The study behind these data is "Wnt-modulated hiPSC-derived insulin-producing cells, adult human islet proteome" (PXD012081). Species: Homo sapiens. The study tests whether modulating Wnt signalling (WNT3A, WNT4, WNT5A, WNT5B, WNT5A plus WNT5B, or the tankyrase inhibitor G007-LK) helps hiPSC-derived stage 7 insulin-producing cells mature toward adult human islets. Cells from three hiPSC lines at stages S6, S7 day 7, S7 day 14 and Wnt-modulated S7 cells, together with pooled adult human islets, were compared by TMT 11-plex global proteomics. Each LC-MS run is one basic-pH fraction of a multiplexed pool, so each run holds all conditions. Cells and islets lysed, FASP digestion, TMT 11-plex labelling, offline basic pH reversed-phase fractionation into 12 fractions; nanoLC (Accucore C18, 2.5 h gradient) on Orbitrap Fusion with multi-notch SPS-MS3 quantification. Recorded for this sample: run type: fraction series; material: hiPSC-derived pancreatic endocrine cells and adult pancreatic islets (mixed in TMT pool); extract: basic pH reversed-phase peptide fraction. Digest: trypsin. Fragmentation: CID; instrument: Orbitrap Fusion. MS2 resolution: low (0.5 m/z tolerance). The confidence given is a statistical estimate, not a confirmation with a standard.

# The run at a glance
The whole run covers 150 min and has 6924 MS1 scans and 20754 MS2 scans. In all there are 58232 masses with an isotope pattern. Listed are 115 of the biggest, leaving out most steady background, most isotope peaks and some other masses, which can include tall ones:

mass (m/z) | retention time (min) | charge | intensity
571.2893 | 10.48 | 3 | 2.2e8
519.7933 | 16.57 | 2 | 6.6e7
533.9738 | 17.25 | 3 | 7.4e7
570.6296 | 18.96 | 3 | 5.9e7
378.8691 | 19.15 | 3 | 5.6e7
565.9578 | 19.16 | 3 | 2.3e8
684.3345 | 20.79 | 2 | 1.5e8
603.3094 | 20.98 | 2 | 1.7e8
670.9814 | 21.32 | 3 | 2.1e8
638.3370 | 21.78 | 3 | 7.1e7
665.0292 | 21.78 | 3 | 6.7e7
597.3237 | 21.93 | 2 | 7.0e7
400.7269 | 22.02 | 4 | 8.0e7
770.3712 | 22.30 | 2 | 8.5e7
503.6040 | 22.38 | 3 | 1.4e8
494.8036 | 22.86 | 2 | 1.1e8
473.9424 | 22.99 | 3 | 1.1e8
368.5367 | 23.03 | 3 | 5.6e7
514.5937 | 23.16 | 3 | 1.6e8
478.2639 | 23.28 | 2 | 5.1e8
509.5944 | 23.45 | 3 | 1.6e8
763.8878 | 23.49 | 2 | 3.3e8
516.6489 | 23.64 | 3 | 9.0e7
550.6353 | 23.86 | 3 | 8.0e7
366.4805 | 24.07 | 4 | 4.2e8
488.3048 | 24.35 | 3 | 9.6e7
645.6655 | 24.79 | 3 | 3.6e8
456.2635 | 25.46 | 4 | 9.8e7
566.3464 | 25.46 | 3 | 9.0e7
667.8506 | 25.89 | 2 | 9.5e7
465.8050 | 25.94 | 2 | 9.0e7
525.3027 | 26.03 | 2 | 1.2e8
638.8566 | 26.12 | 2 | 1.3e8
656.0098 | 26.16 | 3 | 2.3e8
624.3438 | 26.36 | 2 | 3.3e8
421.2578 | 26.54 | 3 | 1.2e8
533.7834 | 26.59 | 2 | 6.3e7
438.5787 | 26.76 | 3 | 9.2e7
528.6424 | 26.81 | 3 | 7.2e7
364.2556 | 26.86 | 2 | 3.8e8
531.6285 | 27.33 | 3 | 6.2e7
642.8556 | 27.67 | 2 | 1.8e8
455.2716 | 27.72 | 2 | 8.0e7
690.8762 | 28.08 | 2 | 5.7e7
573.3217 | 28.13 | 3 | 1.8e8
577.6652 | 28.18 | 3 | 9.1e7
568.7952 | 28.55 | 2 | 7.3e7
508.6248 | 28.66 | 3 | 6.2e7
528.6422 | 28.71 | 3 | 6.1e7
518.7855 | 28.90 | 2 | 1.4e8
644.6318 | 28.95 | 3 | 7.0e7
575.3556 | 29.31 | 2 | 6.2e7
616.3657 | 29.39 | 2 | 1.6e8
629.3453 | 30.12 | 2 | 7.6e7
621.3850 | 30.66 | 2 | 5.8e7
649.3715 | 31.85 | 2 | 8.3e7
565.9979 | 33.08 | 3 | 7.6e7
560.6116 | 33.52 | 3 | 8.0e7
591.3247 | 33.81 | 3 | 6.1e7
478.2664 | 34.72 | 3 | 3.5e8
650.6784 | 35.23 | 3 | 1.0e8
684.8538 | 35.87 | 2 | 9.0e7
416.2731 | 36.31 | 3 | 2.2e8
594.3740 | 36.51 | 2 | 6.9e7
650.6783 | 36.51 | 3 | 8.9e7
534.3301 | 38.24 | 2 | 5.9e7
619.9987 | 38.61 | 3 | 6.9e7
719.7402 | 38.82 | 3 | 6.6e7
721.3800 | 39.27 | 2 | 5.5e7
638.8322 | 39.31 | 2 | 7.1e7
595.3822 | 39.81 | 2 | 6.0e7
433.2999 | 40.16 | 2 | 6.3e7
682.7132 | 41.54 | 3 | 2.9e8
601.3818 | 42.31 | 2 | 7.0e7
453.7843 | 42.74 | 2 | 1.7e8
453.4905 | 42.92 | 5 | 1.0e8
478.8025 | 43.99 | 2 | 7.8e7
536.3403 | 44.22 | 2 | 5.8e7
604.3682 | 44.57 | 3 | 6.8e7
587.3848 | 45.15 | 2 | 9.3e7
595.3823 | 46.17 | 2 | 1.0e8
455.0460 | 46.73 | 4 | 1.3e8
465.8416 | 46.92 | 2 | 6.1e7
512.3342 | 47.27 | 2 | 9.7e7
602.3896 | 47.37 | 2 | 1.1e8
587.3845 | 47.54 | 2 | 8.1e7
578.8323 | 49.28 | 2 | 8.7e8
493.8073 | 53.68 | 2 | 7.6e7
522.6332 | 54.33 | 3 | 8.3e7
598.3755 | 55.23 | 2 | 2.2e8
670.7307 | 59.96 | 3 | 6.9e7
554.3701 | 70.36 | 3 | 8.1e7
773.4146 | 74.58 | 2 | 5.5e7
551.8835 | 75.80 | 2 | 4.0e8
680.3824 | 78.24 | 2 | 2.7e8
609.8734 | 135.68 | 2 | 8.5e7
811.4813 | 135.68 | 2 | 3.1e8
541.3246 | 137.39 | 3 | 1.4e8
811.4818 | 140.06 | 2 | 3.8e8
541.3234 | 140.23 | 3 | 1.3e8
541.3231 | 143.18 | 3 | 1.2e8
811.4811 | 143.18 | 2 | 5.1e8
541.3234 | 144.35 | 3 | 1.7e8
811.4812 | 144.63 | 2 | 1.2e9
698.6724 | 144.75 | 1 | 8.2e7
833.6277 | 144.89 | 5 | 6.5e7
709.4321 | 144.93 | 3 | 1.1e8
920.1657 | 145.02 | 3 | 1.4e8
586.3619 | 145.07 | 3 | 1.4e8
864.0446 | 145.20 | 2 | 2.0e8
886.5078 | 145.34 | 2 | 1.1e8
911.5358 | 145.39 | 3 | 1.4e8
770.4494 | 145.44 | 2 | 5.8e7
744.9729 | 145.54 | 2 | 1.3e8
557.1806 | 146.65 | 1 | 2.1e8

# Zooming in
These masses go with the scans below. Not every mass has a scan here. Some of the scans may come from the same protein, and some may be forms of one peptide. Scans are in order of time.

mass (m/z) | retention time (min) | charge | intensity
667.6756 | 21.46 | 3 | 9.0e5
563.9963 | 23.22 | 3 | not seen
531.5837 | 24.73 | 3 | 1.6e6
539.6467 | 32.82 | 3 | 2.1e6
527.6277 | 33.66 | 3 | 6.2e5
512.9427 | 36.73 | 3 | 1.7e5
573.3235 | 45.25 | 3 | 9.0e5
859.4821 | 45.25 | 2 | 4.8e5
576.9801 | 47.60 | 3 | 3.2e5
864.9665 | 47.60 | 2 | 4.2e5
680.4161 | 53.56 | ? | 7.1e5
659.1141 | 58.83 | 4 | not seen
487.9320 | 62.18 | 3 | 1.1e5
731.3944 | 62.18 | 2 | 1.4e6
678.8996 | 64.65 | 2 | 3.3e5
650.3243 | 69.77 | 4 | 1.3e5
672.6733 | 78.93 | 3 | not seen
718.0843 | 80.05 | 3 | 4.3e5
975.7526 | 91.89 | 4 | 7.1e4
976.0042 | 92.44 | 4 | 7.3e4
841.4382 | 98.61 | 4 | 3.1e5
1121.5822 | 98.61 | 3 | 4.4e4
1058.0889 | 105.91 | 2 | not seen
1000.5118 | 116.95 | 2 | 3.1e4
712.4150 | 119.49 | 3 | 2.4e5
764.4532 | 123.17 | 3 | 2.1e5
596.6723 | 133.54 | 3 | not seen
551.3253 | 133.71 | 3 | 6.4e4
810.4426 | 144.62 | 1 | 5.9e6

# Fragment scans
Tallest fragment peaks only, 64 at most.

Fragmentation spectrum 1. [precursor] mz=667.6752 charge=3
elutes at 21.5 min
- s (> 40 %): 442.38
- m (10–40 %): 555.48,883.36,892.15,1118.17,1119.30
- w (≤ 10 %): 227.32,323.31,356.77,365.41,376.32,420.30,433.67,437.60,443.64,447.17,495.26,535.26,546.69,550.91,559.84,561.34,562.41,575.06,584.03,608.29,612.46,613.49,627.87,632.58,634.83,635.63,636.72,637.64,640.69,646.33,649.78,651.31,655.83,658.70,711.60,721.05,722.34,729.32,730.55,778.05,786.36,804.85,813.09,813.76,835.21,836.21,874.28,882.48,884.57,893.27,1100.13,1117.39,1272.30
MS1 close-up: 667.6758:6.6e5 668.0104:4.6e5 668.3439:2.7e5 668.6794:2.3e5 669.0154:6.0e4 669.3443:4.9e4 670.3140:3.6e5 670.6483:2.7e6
First choice: (tmt)-SAM(ox)GEGGGPEPGPANAK(tmt)
Conf.: 99%
Next best: none found
From: Amyloid beta precursor protein binding family B member 1 (APBB1, O00213)
Fragment ions:
376.32: y1+
437.60: b8-H2O++
442.38: y7++
447.17: y2+
555.48: y9++
559.84: b10++
561.34: y3+
562.41: y3+ iso1
612.46: y11++
627.87: b12-H2O++
636.72: b12++
640.69: y12++
729.32: y5+
786.36: y6+
835.21: b7+
836.21: b7+ iso1
883.36: y7+
892.15: b8+
893.27: b8+ iso1
1118.17: b10+
1119.30: b10+ iso1
1272.30: b12+

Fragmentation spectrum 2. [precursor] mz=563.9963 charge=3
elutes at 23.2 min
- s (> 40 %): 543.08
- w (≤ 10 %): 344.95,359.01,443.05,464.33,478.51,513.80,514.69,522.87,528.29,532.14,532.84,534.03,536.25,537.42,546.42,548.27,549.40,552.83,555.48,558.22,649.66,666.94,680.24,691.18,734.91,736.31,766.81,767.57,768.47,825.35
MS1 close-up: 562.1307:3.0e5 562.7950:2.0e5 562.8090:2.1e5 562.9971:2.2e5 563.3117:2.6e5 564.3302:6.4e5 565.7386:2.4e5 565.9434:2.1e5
First choice: (tmt)-EK(tmt)PAAVATAM(ox)AR
Conf.: 90%
Next best: none found
From: Fanconi anemia group I protein (FANCI, Q9NVI1)
Fragment ions: no assignments

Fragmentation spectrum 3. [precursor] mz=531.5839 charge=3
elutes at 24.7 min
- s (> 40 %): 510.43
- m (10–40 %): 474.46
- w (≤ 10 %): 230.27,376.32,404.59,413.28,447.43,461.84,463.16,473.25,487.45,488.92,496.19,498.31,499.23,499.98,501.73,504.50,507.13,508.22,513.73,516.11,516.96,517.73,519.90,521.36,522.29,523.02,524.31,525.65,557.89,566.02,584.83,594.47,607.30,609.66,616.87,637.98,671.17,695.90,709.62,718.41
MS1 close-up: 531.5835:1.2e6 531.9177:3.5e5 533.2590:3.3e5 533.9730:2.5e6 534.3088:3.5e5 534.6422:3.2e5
First choice: (tmt)-RYEEDM(ox)YWR
Conf.: 90%
Next best: none found
From: Zinc finger RNA-binding protein (ZFR, Q96KR1)
Fragment ions:
461.84: b5++
513.73: y7-H2O++
523.02: y7++
525.65: precursor-H2O+++
616.87: b7++

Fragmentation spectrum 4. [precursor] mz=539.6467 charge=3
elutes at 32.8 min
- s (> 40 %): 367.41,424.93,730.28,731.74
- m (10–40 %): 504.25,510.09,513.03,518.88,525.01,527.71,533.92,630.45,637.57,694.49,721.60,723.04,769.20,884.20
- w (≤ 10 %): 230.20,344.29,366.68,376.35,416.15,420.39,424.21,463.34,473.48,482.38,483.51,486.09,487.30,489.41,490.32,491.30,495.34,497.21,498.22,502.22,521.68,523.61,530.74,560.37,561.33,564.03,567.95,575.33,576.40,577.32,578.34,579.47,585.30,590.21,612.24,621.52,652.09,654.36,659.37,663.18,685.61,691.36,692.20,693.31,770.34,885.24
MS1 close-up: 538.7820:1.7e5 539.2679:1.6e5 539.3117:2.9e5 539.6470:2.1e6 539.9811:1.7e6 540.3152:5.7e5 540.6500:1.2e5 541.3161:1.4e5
First choice: (tmt)-NFYDDK(tmt)K(tmt)
Conf.: 99%
Next best: none found
From: WD repeat-containing protein 75 (WDR75, Q8IWA0)
Fragment ions:
344.29: b1+
367.41: y2++
424.93: y3++
463.34: a2+
482.38: y4++
491.30: b2+
533.92: precursor-H2O+++
564.03: y5++
621.52: b6++
637.57: y6++
654.36: b3+
769.20: b4+
770.34: b4+ iso1
884.20: b5+
885.24: b5+ iso1

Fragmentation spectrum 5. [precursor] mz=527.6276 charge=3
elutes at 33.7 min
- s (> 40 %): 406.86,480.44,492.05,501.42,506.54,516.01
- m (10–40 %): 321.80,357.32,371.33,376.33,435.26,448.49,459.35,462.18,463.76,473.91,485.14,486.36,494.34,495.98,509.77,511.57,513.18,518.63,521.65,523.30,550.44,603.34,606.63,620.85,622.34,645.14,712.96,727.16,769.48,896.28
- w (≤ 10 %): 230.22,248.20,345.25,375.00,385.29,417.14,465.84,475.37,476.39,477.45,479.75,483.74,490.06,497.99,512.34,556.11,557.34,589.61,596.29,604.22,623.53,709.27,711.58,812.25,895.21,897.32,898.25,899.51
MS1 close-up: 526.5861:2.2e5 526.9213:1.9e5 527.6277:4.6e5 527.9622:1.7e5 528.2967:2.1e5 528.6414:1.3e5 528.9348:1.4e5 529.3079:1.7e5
First choice: (tmt)-AHGM(ox)VAM(ox)VFK(tmt)
Conf.: 99%
Next best: none found
From: Wings apart-like protein homolog (WAPL, Q7Z5K2)
Fragment ions:
248.20: b3++
321.80: b4++
371.33: b5++
376.33: y1+
385.29: y4++
406.86: b6++
480.44: b7++
523.30: y2+
603.34: b9++
622.34: y3+
623.53: y3+ iso1
769.48: y4+
812.25: b6+

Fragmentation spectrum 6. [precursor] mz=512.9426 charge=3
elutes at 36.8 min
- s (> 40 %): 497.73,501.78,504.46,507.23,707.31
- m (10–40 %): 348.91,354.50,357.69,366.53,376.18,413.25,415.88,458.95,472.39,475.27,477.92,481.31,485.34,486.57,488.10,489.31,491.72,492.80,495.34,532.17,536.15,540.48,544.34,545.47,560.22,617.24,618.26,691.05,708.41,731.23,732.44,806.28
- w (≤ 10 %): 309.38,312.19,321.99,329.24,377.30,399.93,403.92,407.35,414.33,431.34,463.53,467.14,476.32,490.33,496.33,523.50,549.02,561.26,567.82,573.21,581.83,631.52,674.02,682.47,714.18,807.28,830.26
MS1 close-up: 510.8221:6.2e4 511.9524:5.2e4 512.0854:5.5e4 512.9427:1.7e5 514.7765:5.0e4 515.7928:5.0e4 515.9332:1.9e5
First choice: (tmt)-NSLYVNGFTHR
Conf.: 99%
Next best: none found
From: Mucin-16 (MUC16, Q8WXI7)
Fragment ions:
309.38: y5++
312.19: y2+
403.92: b5++
413.25: y3+
414.33: y3+ iso1
415.88: y7++
431.34: b2+
489.31: b7++
497.73: y8++
507.23: precursor-H2O+++
544.34: b3+
545.47: b3+ iso1
560.22: y4+
561.26: y4+ iso1
617.24: y5+
618.26: y5+ iso1
707.31: b4+
708.41: b4+ iso1
731.23: y6+
806.28: b5+
807.28: b5+ iso1
830.26: y7+

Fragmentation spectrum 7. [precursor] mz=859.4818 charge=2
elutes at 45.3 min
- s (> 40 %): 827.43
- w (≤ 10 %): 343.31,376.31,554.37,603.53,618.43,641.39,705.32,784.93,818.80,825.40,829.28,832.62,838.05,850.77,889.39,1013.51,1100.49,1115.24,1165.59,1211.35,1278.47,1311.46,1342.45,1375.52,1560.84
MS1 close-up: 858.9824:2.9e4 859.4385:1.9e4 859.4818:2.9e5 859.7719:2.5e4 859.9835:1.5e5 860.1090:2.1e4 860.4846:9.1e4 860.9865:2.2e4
First choice: (tmt)-IM(ox)QSPSPENLK(tmt)
Conf.: 99%
Next best: none found
From: Midasin (MDN1, Q9NU22)
Fragment ions:
603.53: y3+
705.32: b4+
829.28: y5+
889.39: b6+
1013.51: y7+
1100.49: y8+

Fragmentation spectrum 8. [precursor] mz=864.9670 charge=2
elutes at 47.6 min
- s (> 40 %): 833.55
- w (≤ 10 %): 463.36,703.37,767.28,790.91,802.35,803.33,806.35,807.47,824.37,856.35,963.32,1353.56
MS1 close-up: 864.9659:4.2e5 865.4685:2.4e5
First choice: (tmt)-M(ox)SSSEVGPFVSK(tmt)
Conf.: 90%
Next best: none found
From: Methylglutaconyl-CoA hydratase, mitochondrial (AUH, Q13825)
Fragment ions:
463.36: y2+
767.28: b5+
806.35: y5+
1353.56: b11+

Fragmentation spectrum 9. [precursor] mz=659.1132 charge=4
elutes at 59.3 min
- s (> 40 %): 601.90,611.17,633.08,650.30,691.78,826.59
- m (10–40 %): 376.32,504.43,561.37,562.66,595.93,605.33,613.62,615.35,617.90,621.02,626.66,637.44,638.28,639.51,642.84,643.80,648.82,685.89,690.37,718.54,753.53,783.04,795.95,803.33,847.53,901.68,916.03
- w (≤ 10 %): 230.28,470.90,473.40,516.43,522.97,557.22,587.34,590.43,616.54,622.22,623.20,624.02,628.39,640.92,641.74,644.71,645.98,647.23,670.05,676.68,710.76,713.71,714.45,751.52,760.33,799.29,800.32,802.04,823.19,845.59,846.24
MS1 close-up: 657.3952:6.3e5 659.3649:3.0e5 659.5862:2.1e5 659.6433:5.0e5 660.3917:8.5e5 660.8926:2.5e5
First choice: (tmt)-ISC(cam)AGPQTYK(tmt)EHLEGQK(tmt)
Conf.: 99%
Next best: none found
From: Zinc finger RNA-binding protein (ZFR, Q96KR1)
Fragment ions:
376.32: y1+
504.43: y2+
522.97: b8++
561.37: y3+
590.43: b3+
611.17: b12+++
639.51: y12+++
648.82: b13+++
690.37: y4+
691.78: b14+++
783.04: b10++
795.95: y9++
846.24: y10++
847.53: b11++
916.03: b12++

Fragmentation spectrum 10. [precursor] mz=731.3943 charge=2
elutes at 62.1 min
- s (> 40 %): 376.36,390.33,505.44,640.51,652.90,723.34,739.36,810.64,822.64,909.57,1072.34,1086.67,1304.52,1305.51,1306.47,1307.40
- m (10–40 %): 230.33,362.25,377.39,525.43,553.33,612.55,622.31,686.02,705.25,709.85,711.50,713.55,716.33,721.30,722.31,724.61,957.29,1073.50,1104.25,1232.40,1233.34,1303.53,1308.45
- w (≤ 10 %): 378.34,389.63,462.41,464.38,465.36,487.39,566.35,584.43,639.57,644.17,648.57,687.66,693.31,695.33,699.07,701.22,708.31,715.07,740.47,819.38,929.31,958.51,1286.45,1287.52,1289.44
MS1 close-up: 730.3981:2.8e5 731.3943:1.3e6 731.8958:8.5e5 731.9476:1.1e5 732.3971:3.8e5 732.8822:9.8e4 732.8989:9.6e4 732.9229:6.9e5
First choice: (tmt)-C(cam)YSVAFEK(tmt)
Conf.: 99%
Next best: none found
From: Transformation/transcription domain-associated protein (TRRAP, Q9Y4A5)
Fragment ions:
362.25: a1+
376.36: y1+
377.39: y1+ iso1
390.33: b1+
487.39: y2-H2O+
505.44: y2+
525.43: a2+
553.33: b2+
612.55: a3+
622.31: b3-H2O+
640.51: b3+
721.30: b4-H2O+
722.31: precursor-H2O++
723.34: y4+
739.36: b4+
740.47: b4+ iso1
810.64: b5+
822.64: y5+
909.57: y6+
1072.34: y7+
1073.50: y7+ iso1
1086.67: b7+

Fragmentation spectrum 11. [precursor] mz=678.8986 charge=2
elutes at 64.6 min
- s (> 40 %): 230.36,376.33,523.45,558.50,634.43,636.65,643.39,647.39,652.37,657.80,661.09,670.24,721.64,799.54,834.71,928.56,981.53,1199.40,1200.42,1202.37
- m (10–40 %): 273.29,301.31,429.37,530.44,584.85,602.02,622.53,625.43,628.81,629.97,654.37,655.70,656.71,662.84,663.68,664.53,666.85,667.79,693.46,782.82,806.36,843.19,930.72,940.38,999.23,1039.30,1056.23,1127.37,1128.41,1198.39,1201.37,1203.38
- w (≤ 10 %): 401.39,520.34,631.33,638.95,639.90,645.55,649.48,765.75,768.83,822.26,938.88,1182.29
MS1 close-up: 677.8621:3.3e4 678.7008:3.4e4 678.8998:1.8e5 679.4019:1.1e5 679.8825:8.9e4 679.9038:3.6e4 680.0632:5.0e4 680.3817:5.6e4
First choice: (tmt)-AQEYIFK(tmt)
Conf.: 99%
Next best: none found
From: Dedicator of cytokinesis protein 4 (DOCK4, Q8N1I0)
Fragment ions:
273.29: a1+
301.31: b1+
376.33: y1+
401.39: a2+
429.37: b2+
523.45: y2+
530.44: a3+
558.50: b3+
636.65: y3+
670.24: precursor-H2O++
721.64: b4+
799.54: y4+
834.71: b5+
928.56: y5+
981.53: b6+

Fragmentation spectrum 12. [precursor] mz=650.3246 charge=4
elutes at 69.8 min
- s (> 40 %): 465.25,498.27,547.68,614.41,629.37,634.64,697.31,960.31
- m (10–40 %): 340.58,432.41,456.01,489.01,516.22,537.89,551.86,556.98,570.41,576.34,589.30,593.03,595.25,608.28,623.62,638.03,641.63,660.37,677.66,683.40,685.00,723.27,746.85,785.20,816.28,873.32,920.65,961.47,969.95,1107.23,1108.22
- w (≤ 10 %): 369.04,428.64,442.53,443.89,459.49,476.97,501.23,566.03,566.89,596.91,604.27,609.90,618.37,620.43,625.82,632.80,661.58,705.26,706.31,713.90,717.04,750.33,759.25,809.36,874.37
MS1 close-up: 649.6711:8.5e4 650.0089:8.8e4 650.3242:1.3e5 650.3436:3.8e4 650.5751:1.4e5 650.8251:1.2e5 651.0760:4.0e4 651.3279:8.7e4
First choice: (tmt)-SPHQGFM(ox)PGAHVFSGGVLDAADR
Conf.: 99%
Next best: none found
From: Acyl-coenzyme A diphosphatase NUDT19 (NUDT19, A8MXV4)
Fragment ions:
432.41: y4+
442.53: b6++ or y13-H2O+++
465.25: b11+++
498.27: b12+++
516.22: b7++
593.03: b9++
604.27: y12++
660.37: y6+
683.40: y20+++
697.31: b11++
746.85: b12++ or b20+++
759.25: y7+
785.20: y16++
816.28: y8+
873.32: y9+
874.37: y9+ iso1
920.65: b16++
960.31: y10+ or y19++
969.95: b17++

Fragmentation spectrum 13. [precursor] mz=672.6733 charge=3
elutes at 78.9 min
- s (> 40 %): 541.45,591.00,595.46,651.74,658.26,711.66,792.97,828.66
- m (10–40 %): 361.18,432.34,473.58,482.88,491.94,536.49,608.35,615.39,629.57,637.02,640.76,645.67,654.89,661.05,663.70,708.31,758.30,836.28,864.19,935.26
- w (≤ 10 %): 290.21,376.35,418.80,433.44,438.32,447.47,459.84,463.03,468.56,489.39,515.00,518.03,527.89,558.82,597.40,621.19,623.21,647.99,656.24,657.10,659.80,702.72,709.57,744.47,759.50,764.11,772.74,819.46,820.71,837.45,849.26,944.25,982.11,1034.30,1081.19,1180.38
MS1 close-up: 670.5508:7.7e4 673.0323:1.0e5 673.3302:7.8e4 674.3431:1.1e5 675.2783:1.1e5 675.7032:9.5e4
First choice: (tmt)-C(cam)VTM(ox)SSAVVQLYAADR
Conf.: 99%
Next best: none found
From: Actin nucleation-promoting factor WASL (WASL, O00401)
Fragment ions:
290.21: y2+
361.18: y3+
418.80: y7++
432.34: y4+
433.44: y4+ iso1
468.56: y8++
489.39: b2+
491.94: b7++
518.03: y9++
541.45: b8++
591.00: b9++
595.46: y5+
640.76: y12++
654.89: b10++
708.31: y6+
711.66: b11++
792.97: b12++
828.66: b13++
836.28: y7+
837.45: y7+ iso1
864.19: b14++
935.26: y8+
1180.38: b9+

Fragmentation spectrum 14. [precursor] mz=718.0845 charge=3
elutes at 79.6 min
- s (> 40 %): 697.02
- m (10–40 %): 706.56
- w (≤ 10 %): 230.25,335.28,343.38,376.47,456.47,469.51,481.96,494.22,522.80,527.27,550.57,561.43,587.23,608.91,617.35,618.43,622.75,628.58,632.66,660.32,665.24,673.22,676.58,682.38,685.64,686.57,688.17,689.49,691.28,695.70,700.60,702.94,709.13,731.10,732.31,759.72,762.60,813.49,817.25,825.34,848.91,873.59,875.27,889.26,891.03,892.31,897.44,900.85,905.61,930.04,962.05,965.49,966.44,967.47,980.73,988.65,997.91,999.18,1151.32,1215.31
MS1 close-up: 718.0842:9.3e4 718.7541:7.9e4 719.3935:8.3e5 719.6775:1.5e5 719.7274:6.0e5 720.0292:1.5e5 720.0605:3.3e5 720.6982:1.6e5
First choice: (tmt)-ILATM(ox)NPGGDFGK(tmt)K(tmt)
Conf.: 90%
Next best: none found
From: Midasin (MDN1, Q9NU22)
Fragment ions:
469.51: y4++
632.66: y8++
905.61: y13++

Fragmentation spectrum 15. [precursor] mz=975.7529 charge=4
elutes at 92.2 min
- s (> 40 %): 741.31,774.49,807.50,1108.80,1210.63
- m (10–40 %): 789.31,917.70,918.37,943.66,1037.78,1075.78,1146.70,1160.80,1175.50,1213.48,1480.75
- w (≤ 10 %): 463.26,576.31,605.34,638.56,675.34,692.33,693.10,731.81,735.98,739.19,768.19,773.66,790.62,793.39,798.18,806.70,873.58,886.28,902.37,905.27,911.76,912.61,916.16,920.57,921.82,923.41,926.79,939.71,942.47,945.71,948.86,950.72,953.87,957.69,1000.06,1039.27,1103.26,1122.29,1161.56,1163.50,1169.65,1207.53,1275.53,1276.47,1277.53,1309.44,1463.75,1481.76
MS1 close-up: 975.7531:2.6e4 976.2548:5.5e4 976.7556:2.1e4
First choice: (tmt)-K(tmt)K(tmt)PSTDEQTSSAEEDVPTC(cam)GYLNVLSNSR
Conf.: 99%
Next best: none found
From: Actin filament-associated protein 1 (AFAP1, Q8N556)
Fragment ions:
463.26: y4+
576.31: y5+
675.34: y6+
692.33: y12++
741.31: y13++
774.49: b15+++
789.31: y7+
790.62: y14++
807.50: b16+++
902.37: y8+
912.61: y16++
1037.78: b22+++
1108.80: b24+++
1146.70: b25+++
1210.63: b16++
1463.75: y13-NH3+
1480.75: y13+
1481.76: y13+ iso1

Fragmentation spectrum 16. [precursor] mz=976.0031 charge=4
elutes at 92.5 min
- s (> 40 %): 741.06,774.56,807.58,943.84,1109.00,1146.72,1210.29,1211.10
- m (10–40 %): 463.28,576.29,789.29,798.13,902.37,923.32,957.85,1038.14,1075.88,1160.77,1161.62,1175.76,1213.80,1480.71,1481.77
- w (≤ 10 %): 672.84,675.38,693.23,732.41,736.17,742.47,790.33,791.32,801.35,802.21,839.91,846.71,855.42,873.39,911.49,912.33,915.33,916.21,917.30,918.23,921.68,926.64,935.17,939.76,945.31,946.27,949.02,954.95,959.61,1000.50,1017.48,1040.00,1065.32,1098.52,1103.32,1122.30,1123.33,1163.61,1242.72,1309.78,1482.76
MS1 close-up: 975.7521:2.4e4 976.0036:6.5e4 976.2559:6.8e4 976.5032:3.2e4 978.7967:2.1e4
First choice: (tmt)-K(tmt)K(tmt)PSTDEQTSSAEEDVPTC(cam)GYLNVLSNSR isolated at M+1
Conf.: 95%
Next best: none found
From: Actin filament-associated protein 1 (AFAP1, Q8N556)
Fragment ions:
463.28: y4+
576.29: y5+
672.84: b6++
675.38: y6+
741.06: y13++
774.56: b15+++
789.29: y7+
807.58: b16+++
902.37: y8+
926.64: b2-H2O+
1038.14: b22+++
1065.32: y9+
1075.88: b23+++
1109.00: b24+++
1122.30: y10+
1123.33: y10+ iso1
1146.72: b25+++
1175.76: b26+++
1211.10: b16++
1213.80: b27+++ or y22++
1309.78: b18++
1480.71: y13+
1481.77: y13+ iso1

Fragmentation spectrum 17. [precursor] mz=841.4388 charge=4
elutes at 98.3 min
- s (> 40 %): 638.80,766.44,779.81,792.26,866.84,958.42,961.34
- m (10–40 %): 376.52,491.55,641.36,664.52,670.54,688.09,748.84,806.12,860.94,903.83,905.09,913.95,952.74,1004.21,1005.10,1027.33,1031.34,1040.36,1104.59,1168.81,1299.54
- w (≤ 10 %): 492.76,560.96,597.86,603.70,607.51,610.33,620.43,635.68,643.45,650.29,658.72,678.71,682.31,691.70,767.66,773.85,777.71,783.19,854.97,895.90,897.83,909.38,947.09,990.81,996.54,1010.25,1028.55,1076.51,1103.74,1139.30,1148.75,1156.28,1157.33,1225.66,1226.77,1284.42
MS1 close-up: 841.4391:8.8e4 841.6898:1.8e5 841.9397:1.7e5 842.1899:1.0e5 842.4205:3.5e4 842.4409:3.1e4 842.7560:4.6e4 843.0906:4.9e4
First choice: (tmt)-AK(tmt)PTC(cam)TTYNSPQLSAQENFQFDK(tmt)
Conf.: 99%
Next best: none found
From: MTOR-associated protein MEAK7 (MEAK7, Q6P9B6)
Fragment ions:
376.52: y1+
491.55: y2+
638.80: y3+
658.72: b2+
678.71: y9++
691.70: b8++
748.84: b9++
766.44: y4+
792.26: b10++
913.95: y5+
961.34: b13++
1031.34: b15-H2O++
1040.36: b15++
1168.81: b17++
1299.54: b19++

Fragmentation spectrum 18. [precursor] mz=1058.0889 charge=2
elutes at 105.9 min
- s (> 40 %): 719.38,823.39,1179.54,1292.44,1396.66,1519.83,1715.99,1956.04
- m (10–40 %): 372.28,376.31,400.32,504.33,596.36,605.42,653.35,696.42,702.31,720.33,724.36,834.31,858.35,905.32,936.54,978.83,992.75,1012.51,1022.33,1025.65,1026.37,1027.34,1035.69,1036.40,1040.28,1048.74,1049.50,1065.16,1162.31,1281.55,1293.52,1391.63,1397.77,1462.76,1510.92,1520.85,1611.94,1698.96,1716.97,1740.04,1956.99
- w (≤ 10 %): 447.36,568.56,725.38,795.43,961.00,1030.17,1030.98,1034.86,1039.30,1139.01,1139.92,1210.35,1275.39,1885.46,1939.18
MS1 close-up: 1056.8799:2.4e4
First choice: (tmt)-GLPVGAVINC(cam)ADNTGAK(tmt)
Conf.: 99%
Next best: none found
From: Large ribosomal subunit protein uL14 (RPL23, P62829)
Fragment ions:
372.28: a2+
376.31: y1+
400.32: b2+
447.36: y2+
504.33: y3+
596.36: b4+
605.42: y4+
653.35: b5+
696.42: a6+ or y11++
702.31: y5-NH3+
719.38: y5+
720.33: y5+ iso1
724.36: b6+
725.38: b6+ iso1
795.43: a7+
823.39: b7+
834.31: y6+
858.35: y15++
905.32: y7+
936.54: b8+
1179.54: y9+
1210.35: b10+
1275.39: y10-NH3+
1281.55: b11+
1292.44: y10+
1293.52: y10+ iso1
1391.63: y11+
1396.66: b12+
1397.77: b12+ iso1
1462.76: y12+
1510.92: b13+
1519.83: y13+
1520.85: y13+ iso1
1611.94: b14+
1715.99: y15+
1716.97: y15+ iso1
1740.04: b16+

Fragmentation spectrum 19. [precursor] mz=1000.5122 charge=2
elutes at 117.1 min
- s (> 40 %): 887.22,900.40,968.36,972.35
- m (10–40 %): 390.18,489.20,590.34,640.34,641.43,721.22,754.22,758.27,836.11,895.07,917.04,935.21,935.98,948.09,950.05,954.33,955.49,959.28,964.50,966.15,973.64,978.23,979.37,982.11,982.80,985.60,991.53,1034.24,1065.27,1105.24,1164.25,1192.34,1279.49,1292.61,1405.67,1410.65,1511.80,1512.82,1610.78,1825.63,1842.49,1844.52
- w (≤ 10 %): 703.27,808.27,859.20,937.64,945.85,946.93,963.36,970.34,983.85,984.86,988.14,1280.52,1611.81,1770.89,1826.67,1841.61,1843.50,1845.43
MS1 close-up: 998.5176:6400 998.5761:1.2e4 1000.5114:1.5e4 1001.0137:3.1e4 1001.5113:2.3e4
Relative to scan 13, this peptide measures about 15.99 Da lighter. The peaks in common include scan 13's b2+, y7+, y8+ and y12++. Moved by the same mass: scan 13's b9+ to 1164.25.
First choice: (tmt)-C(cam)VTMSSAVVQLYAADR
Conf.: 99%
Next best: none found
From: Actin nucleation-promoting factor WASL (WASL, O00401)
Fragment ions:
390.18: b1+
489.20: b2+
640.34: y12++
721.22: b4+
808.27: b5+
836.11: y7+
895.07: b6+
935.21: y8+
948.09: b7-H2O+
966.15: b7+
991.53: precursor-H2O++
1034.24: y9+
1065.27: b8+
1105.24: y10+
1164.25: b9+
1192.34: y11+
1279.49: y12+
1280.52: y12+ iso1
1292.61: b10+
1405.67: b11+
1410.65: y13+
1511.80: y14+
1512.82: y14+ iso1
1610.78: y15+
1611.81: y15+ iso1
1825.63: b15+
1826.67: b15+ iso1

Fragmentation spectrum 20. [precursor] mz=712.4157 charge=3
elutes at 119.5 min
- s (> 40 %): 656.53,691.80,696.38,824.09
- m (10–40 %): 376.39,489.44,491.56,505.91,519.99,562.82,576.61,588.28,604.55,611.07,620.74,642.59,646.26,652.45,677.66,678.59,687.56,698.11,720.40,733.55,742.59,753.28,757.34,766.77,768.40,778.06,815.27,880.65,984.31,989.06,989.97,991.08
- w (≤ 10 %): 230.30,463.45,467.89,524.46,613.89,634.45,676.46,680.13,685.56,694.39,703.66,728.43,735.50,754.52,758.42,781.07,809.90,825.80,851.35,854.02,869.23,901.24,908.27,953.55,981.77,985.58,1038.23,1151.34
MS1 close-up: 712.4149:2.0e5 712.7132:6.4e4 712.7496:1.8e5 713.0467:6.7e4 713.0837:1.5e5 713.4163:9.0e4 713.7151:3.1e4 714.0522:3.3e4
First choice: (tmt)-AEREPLLLC(cam)ATYLK(tmt)
Conf.: 99%
Next best: none found
From: Intraflagellar transport protein 122 homolog (IFT122, Q9HBG6)
Fragment ions:
376.39: y1+
463.45: b6++
489.44: y2+
519.99: b7++
576.61: b8++
634.45: y3-H2O+
652.45: y3+
656.53: b9++
691.80: b10++
733.55: b11-H2O++
735.50: y4-H2O+
742.59: b11++
753.28: y4+
824.09: b12++
880.65: b13++

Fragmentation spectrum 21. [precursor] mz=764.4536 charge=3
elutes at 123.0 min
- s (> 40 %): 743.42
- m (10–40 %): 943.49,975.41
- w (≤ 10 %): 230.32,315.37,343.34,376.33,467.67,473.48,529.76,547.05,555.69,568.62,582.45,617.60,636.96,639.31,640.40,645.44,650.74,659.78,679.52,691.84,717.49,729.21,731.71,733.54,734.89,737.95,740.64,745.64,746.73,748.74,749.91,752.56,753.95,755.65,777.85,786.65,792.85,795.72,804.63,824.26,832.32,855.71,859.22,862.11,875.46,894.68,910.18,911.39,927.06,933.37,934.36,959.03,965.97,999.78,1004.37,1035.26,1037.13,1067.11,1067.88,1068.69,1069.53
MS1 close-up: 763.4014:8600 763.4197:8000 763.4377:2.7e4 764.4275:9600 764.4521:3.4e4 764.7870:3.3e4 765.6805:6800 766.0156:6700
First choice: (tmt)-LPAAGVGDM(ox)VMATVK(tmt)K(tmt)
Conf.: 75%
Next best: (tmt)-LPAAGVGDMVM(ox)ATVK(tmt)K(tmt) (prob. 20%)
Positional isomers that this scan does not fully resolve.
From: Large ribosomal subunit protein uL14 (RPL23, P62829)
Fragment ions for the leading candidate:
315.37: a1+
343.34: b1+
376.33: y1+
568.62: y6++
733.54: y2+
855.71: y12++
975.41: y15++

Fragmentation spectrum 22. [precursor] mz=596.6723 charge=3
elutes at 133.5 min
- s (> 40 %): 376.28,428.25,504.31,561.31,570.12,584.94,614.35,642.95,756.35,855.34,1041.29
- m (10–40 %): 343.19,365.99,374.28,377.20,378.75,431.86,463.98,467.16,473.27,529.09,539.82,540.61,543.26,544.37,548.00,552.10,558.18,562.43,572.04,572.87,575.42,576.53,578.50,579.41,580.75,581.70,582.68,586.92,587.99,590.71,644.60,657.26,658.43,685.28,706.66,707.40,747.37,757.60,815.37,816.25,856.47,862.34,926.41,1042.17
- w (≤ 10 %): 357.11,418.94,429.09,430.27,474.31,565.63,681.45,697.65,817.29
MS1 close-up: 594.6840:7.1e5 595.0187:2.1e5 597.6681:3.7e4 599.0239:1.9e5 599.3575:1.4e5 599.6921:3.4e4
First choice: (tmt)-NDILAVADWGQK(tmt)
Conf.: 99%
Next best: none found
From: Intraflagellar transport protein 122 homolog (IFT122, Q9HBG6)
Fragment ions:
376.28: y1+
377.20: y1+ iso1
428.25: b6++
431.86: y5++
463.98: b7++
467.16: y6++
504.31: y2+
543.26: y3-H2O+ or y8-H2O++
561.31: y3+
562.43: y3+ iso1
590.71: precursor-H2O+++
614.35: b9++
642.95: b10++
685.28: b4+
747.37: y4+
756.35: b5+
855.34: b6+
856.47: b6+ iso1
862.34: y5+
926.41: b7+

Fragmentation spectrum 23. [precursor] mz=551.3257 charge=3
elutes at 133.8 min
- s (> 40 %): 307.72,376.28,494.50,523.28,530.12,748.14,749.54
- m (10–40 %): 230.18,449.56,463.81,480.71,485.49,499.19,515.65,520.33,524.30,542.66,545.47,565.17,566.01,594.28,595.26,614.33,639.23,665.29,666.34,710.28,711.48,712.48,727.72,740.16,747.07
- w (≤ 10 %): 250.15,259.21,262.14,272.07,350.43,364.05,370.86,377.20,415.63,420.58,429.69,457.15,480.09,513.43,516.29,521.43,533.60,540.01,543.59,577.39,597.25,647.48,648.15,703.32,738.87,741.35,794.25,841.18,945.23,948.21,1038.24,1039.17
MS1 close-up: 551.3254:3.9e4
First choice: (tmt)-LRDLMEAAFK(tmt)
Conf.: 99%
Next best: none found
From: Midasin (MDN1, Q9NU22)
Fragment ions:
250.15: b2++
262.14: y2++
307.72: b3++
376.28: y1+
377.20: y1+ iso1
429.69: b5++
485.49: b6-H2O++
494.50: b6++
499.19: b2+
523.28: y2+
524.30: y2+ iso1
530.12: b7++
545.47: precursor-H2O+++
565.17: b8++
594.28: y3+
595.26: y3+ iso1
597.25: b3-NH3+
614.33: b3+
639.23: b9++
665.29: y4+
666.34: y4+ iso1
794.25: y5+

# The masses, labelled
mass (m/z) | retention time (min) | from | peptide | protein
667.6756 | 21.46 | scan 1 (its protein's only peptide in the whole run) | (tmt)-SAM(ox)GEGGGPEPGPANAK(tmt) | APBB1 (rests on one peptide)
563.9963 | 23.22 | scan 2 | (tmt)-EK(tmt)PAAVATAM(ox)AR | FANCI
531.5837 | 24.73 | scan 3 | (tmt)-RYEEDM(ox)YWR | ZFR
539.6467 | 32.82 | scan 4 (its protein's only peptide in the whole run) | (tmt)-NFYDDK(tmt)K(tmt) | WDR75 (rests on one peptide)
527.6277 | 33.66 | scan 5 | (tmt)-AHGM(ox)VAM(ox)VFK(tmt) | WAPL
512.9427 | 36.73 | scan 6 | (tmt)-NSLYVNGFTHR | MUC16
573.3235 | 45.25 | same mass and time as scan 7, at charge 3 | (tmt)-IM(ox)QSPSPENLK(tmt) | MDN1
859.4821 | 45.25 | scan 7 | (tmt)-IM(ox)QSPSPENLK(tmt) | MDN1
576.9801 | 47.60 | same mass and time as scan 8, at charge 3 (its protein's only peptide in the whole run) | (tmt)-M(ox)SSSEVGPFVSK(tmt) | AUH (rests on one peptide)
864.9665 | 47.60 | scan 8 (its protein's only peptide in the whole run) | (tmt)-M(ox)SSSEVGPFVSK(tmt) | AUH (rests on one peptide)
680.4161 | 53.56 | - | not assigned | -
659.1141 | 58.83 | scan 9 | (tmt)-ISC(cam)AGPQTYK(tmt)EHLEGQK(tmt) | ZFR
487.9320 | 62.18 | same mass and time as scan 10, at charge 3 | (tmt)-C(cam)YSVAFEK(tmt) | TRRAP
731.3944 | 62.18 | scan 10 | (tmt)-C(cam)YSVAFEK(tmt) | TRRAP
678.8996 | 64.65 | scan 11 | (tmt)-AQEYIFK(tmt) | DOCK4
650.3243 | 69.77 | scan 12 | (tmt)-SPHQGFM(ox)PGAHVFSGGVLDAADR | NUDT19
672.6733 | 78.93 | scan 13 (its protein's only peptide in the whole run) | (tmt)-C(cam)VTM(ox)SSAVVQLYAADR | WASL (rests on one peptide)
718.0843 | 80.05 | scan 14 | (tmt)-ILATM(ox)NPGGDFGK(tmt)K(tmt) | MDN1
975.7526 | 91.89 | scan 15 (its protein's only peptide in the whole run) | (tmt)-K(tmt)K(tmt)PSTDEQTSSAEEDVPTC(cam)GYLNVLSNSR | AFAP1 (rests on one peptide)
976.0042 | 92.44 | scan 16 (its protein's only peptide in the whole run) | (tmt)-K(tmt)K(tmt)PSTDEQTSSAEEDVPTC(cam)GYLNVLSNSR isolated at M+1 | AFAP1 (rests on one peptide)
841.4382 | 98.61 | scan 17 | (tmt)-AK(tmt)PTC(cam)TTYNSPQLSAQENFQFDK(tmt) | MEAK7
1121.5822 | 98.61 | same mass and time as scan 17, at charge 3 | (tmt)-AK(tmt)PTC(cam)TTYNSPQLSAQENFQFDK(tmt) | MEAK7
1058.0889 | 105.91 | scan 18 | (tmt)-GLPVGAVINC(cam)ADNTGAK(tmt) | RPL23
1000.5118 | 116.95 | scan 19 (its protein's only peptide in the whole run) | (tmt)-C(cam)VTMSSAVVQLYAADR | WASL (rests on one peptide)
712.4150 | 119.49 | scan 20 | (tmt)-AEREPLLLC(cam)ATYLK(tmt) | IFT122
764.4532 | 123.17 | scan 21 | (tmt)-LPAAGVGDM(ox)VMATVK(tmt)K(tmt) (site uncertain) | RPL23
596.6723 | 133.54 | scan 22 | (tmt)-NDILAVADWGQK(tmt) | IFT122
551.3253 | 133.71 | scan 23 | (tmt)-LRDLMEAAFK(tmt) | MDN1
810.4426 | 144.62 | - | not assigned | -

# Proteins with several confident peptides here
- Scans 3 and 9: 2 peptides of Zinc finger RNA-binding protein (ZFR, Q96KR1). These scans cover residues 338-354 and 661-669 of its 1074 residues.
- Scans 7, 14 and 23: 3 peptides of Midasin (MDN1, Q9NU22). These scans cover residues 145-154, 1517-1530 and 2489-2499 of its 5596 residues.
- Scans 18 and 21: 2 peptides of Large ribosomal subunit protein uL14 (RPL23, P62829). These scans cover residues 19-35 and 52-67 of its 140 residues.
- Scans 20 and 22: 2 peptides of Intraflagellar transport protein 122 homolog (IFT122, Q9HBG6). These scans cover residues 251-262 and 803-816 of its 1241 residues.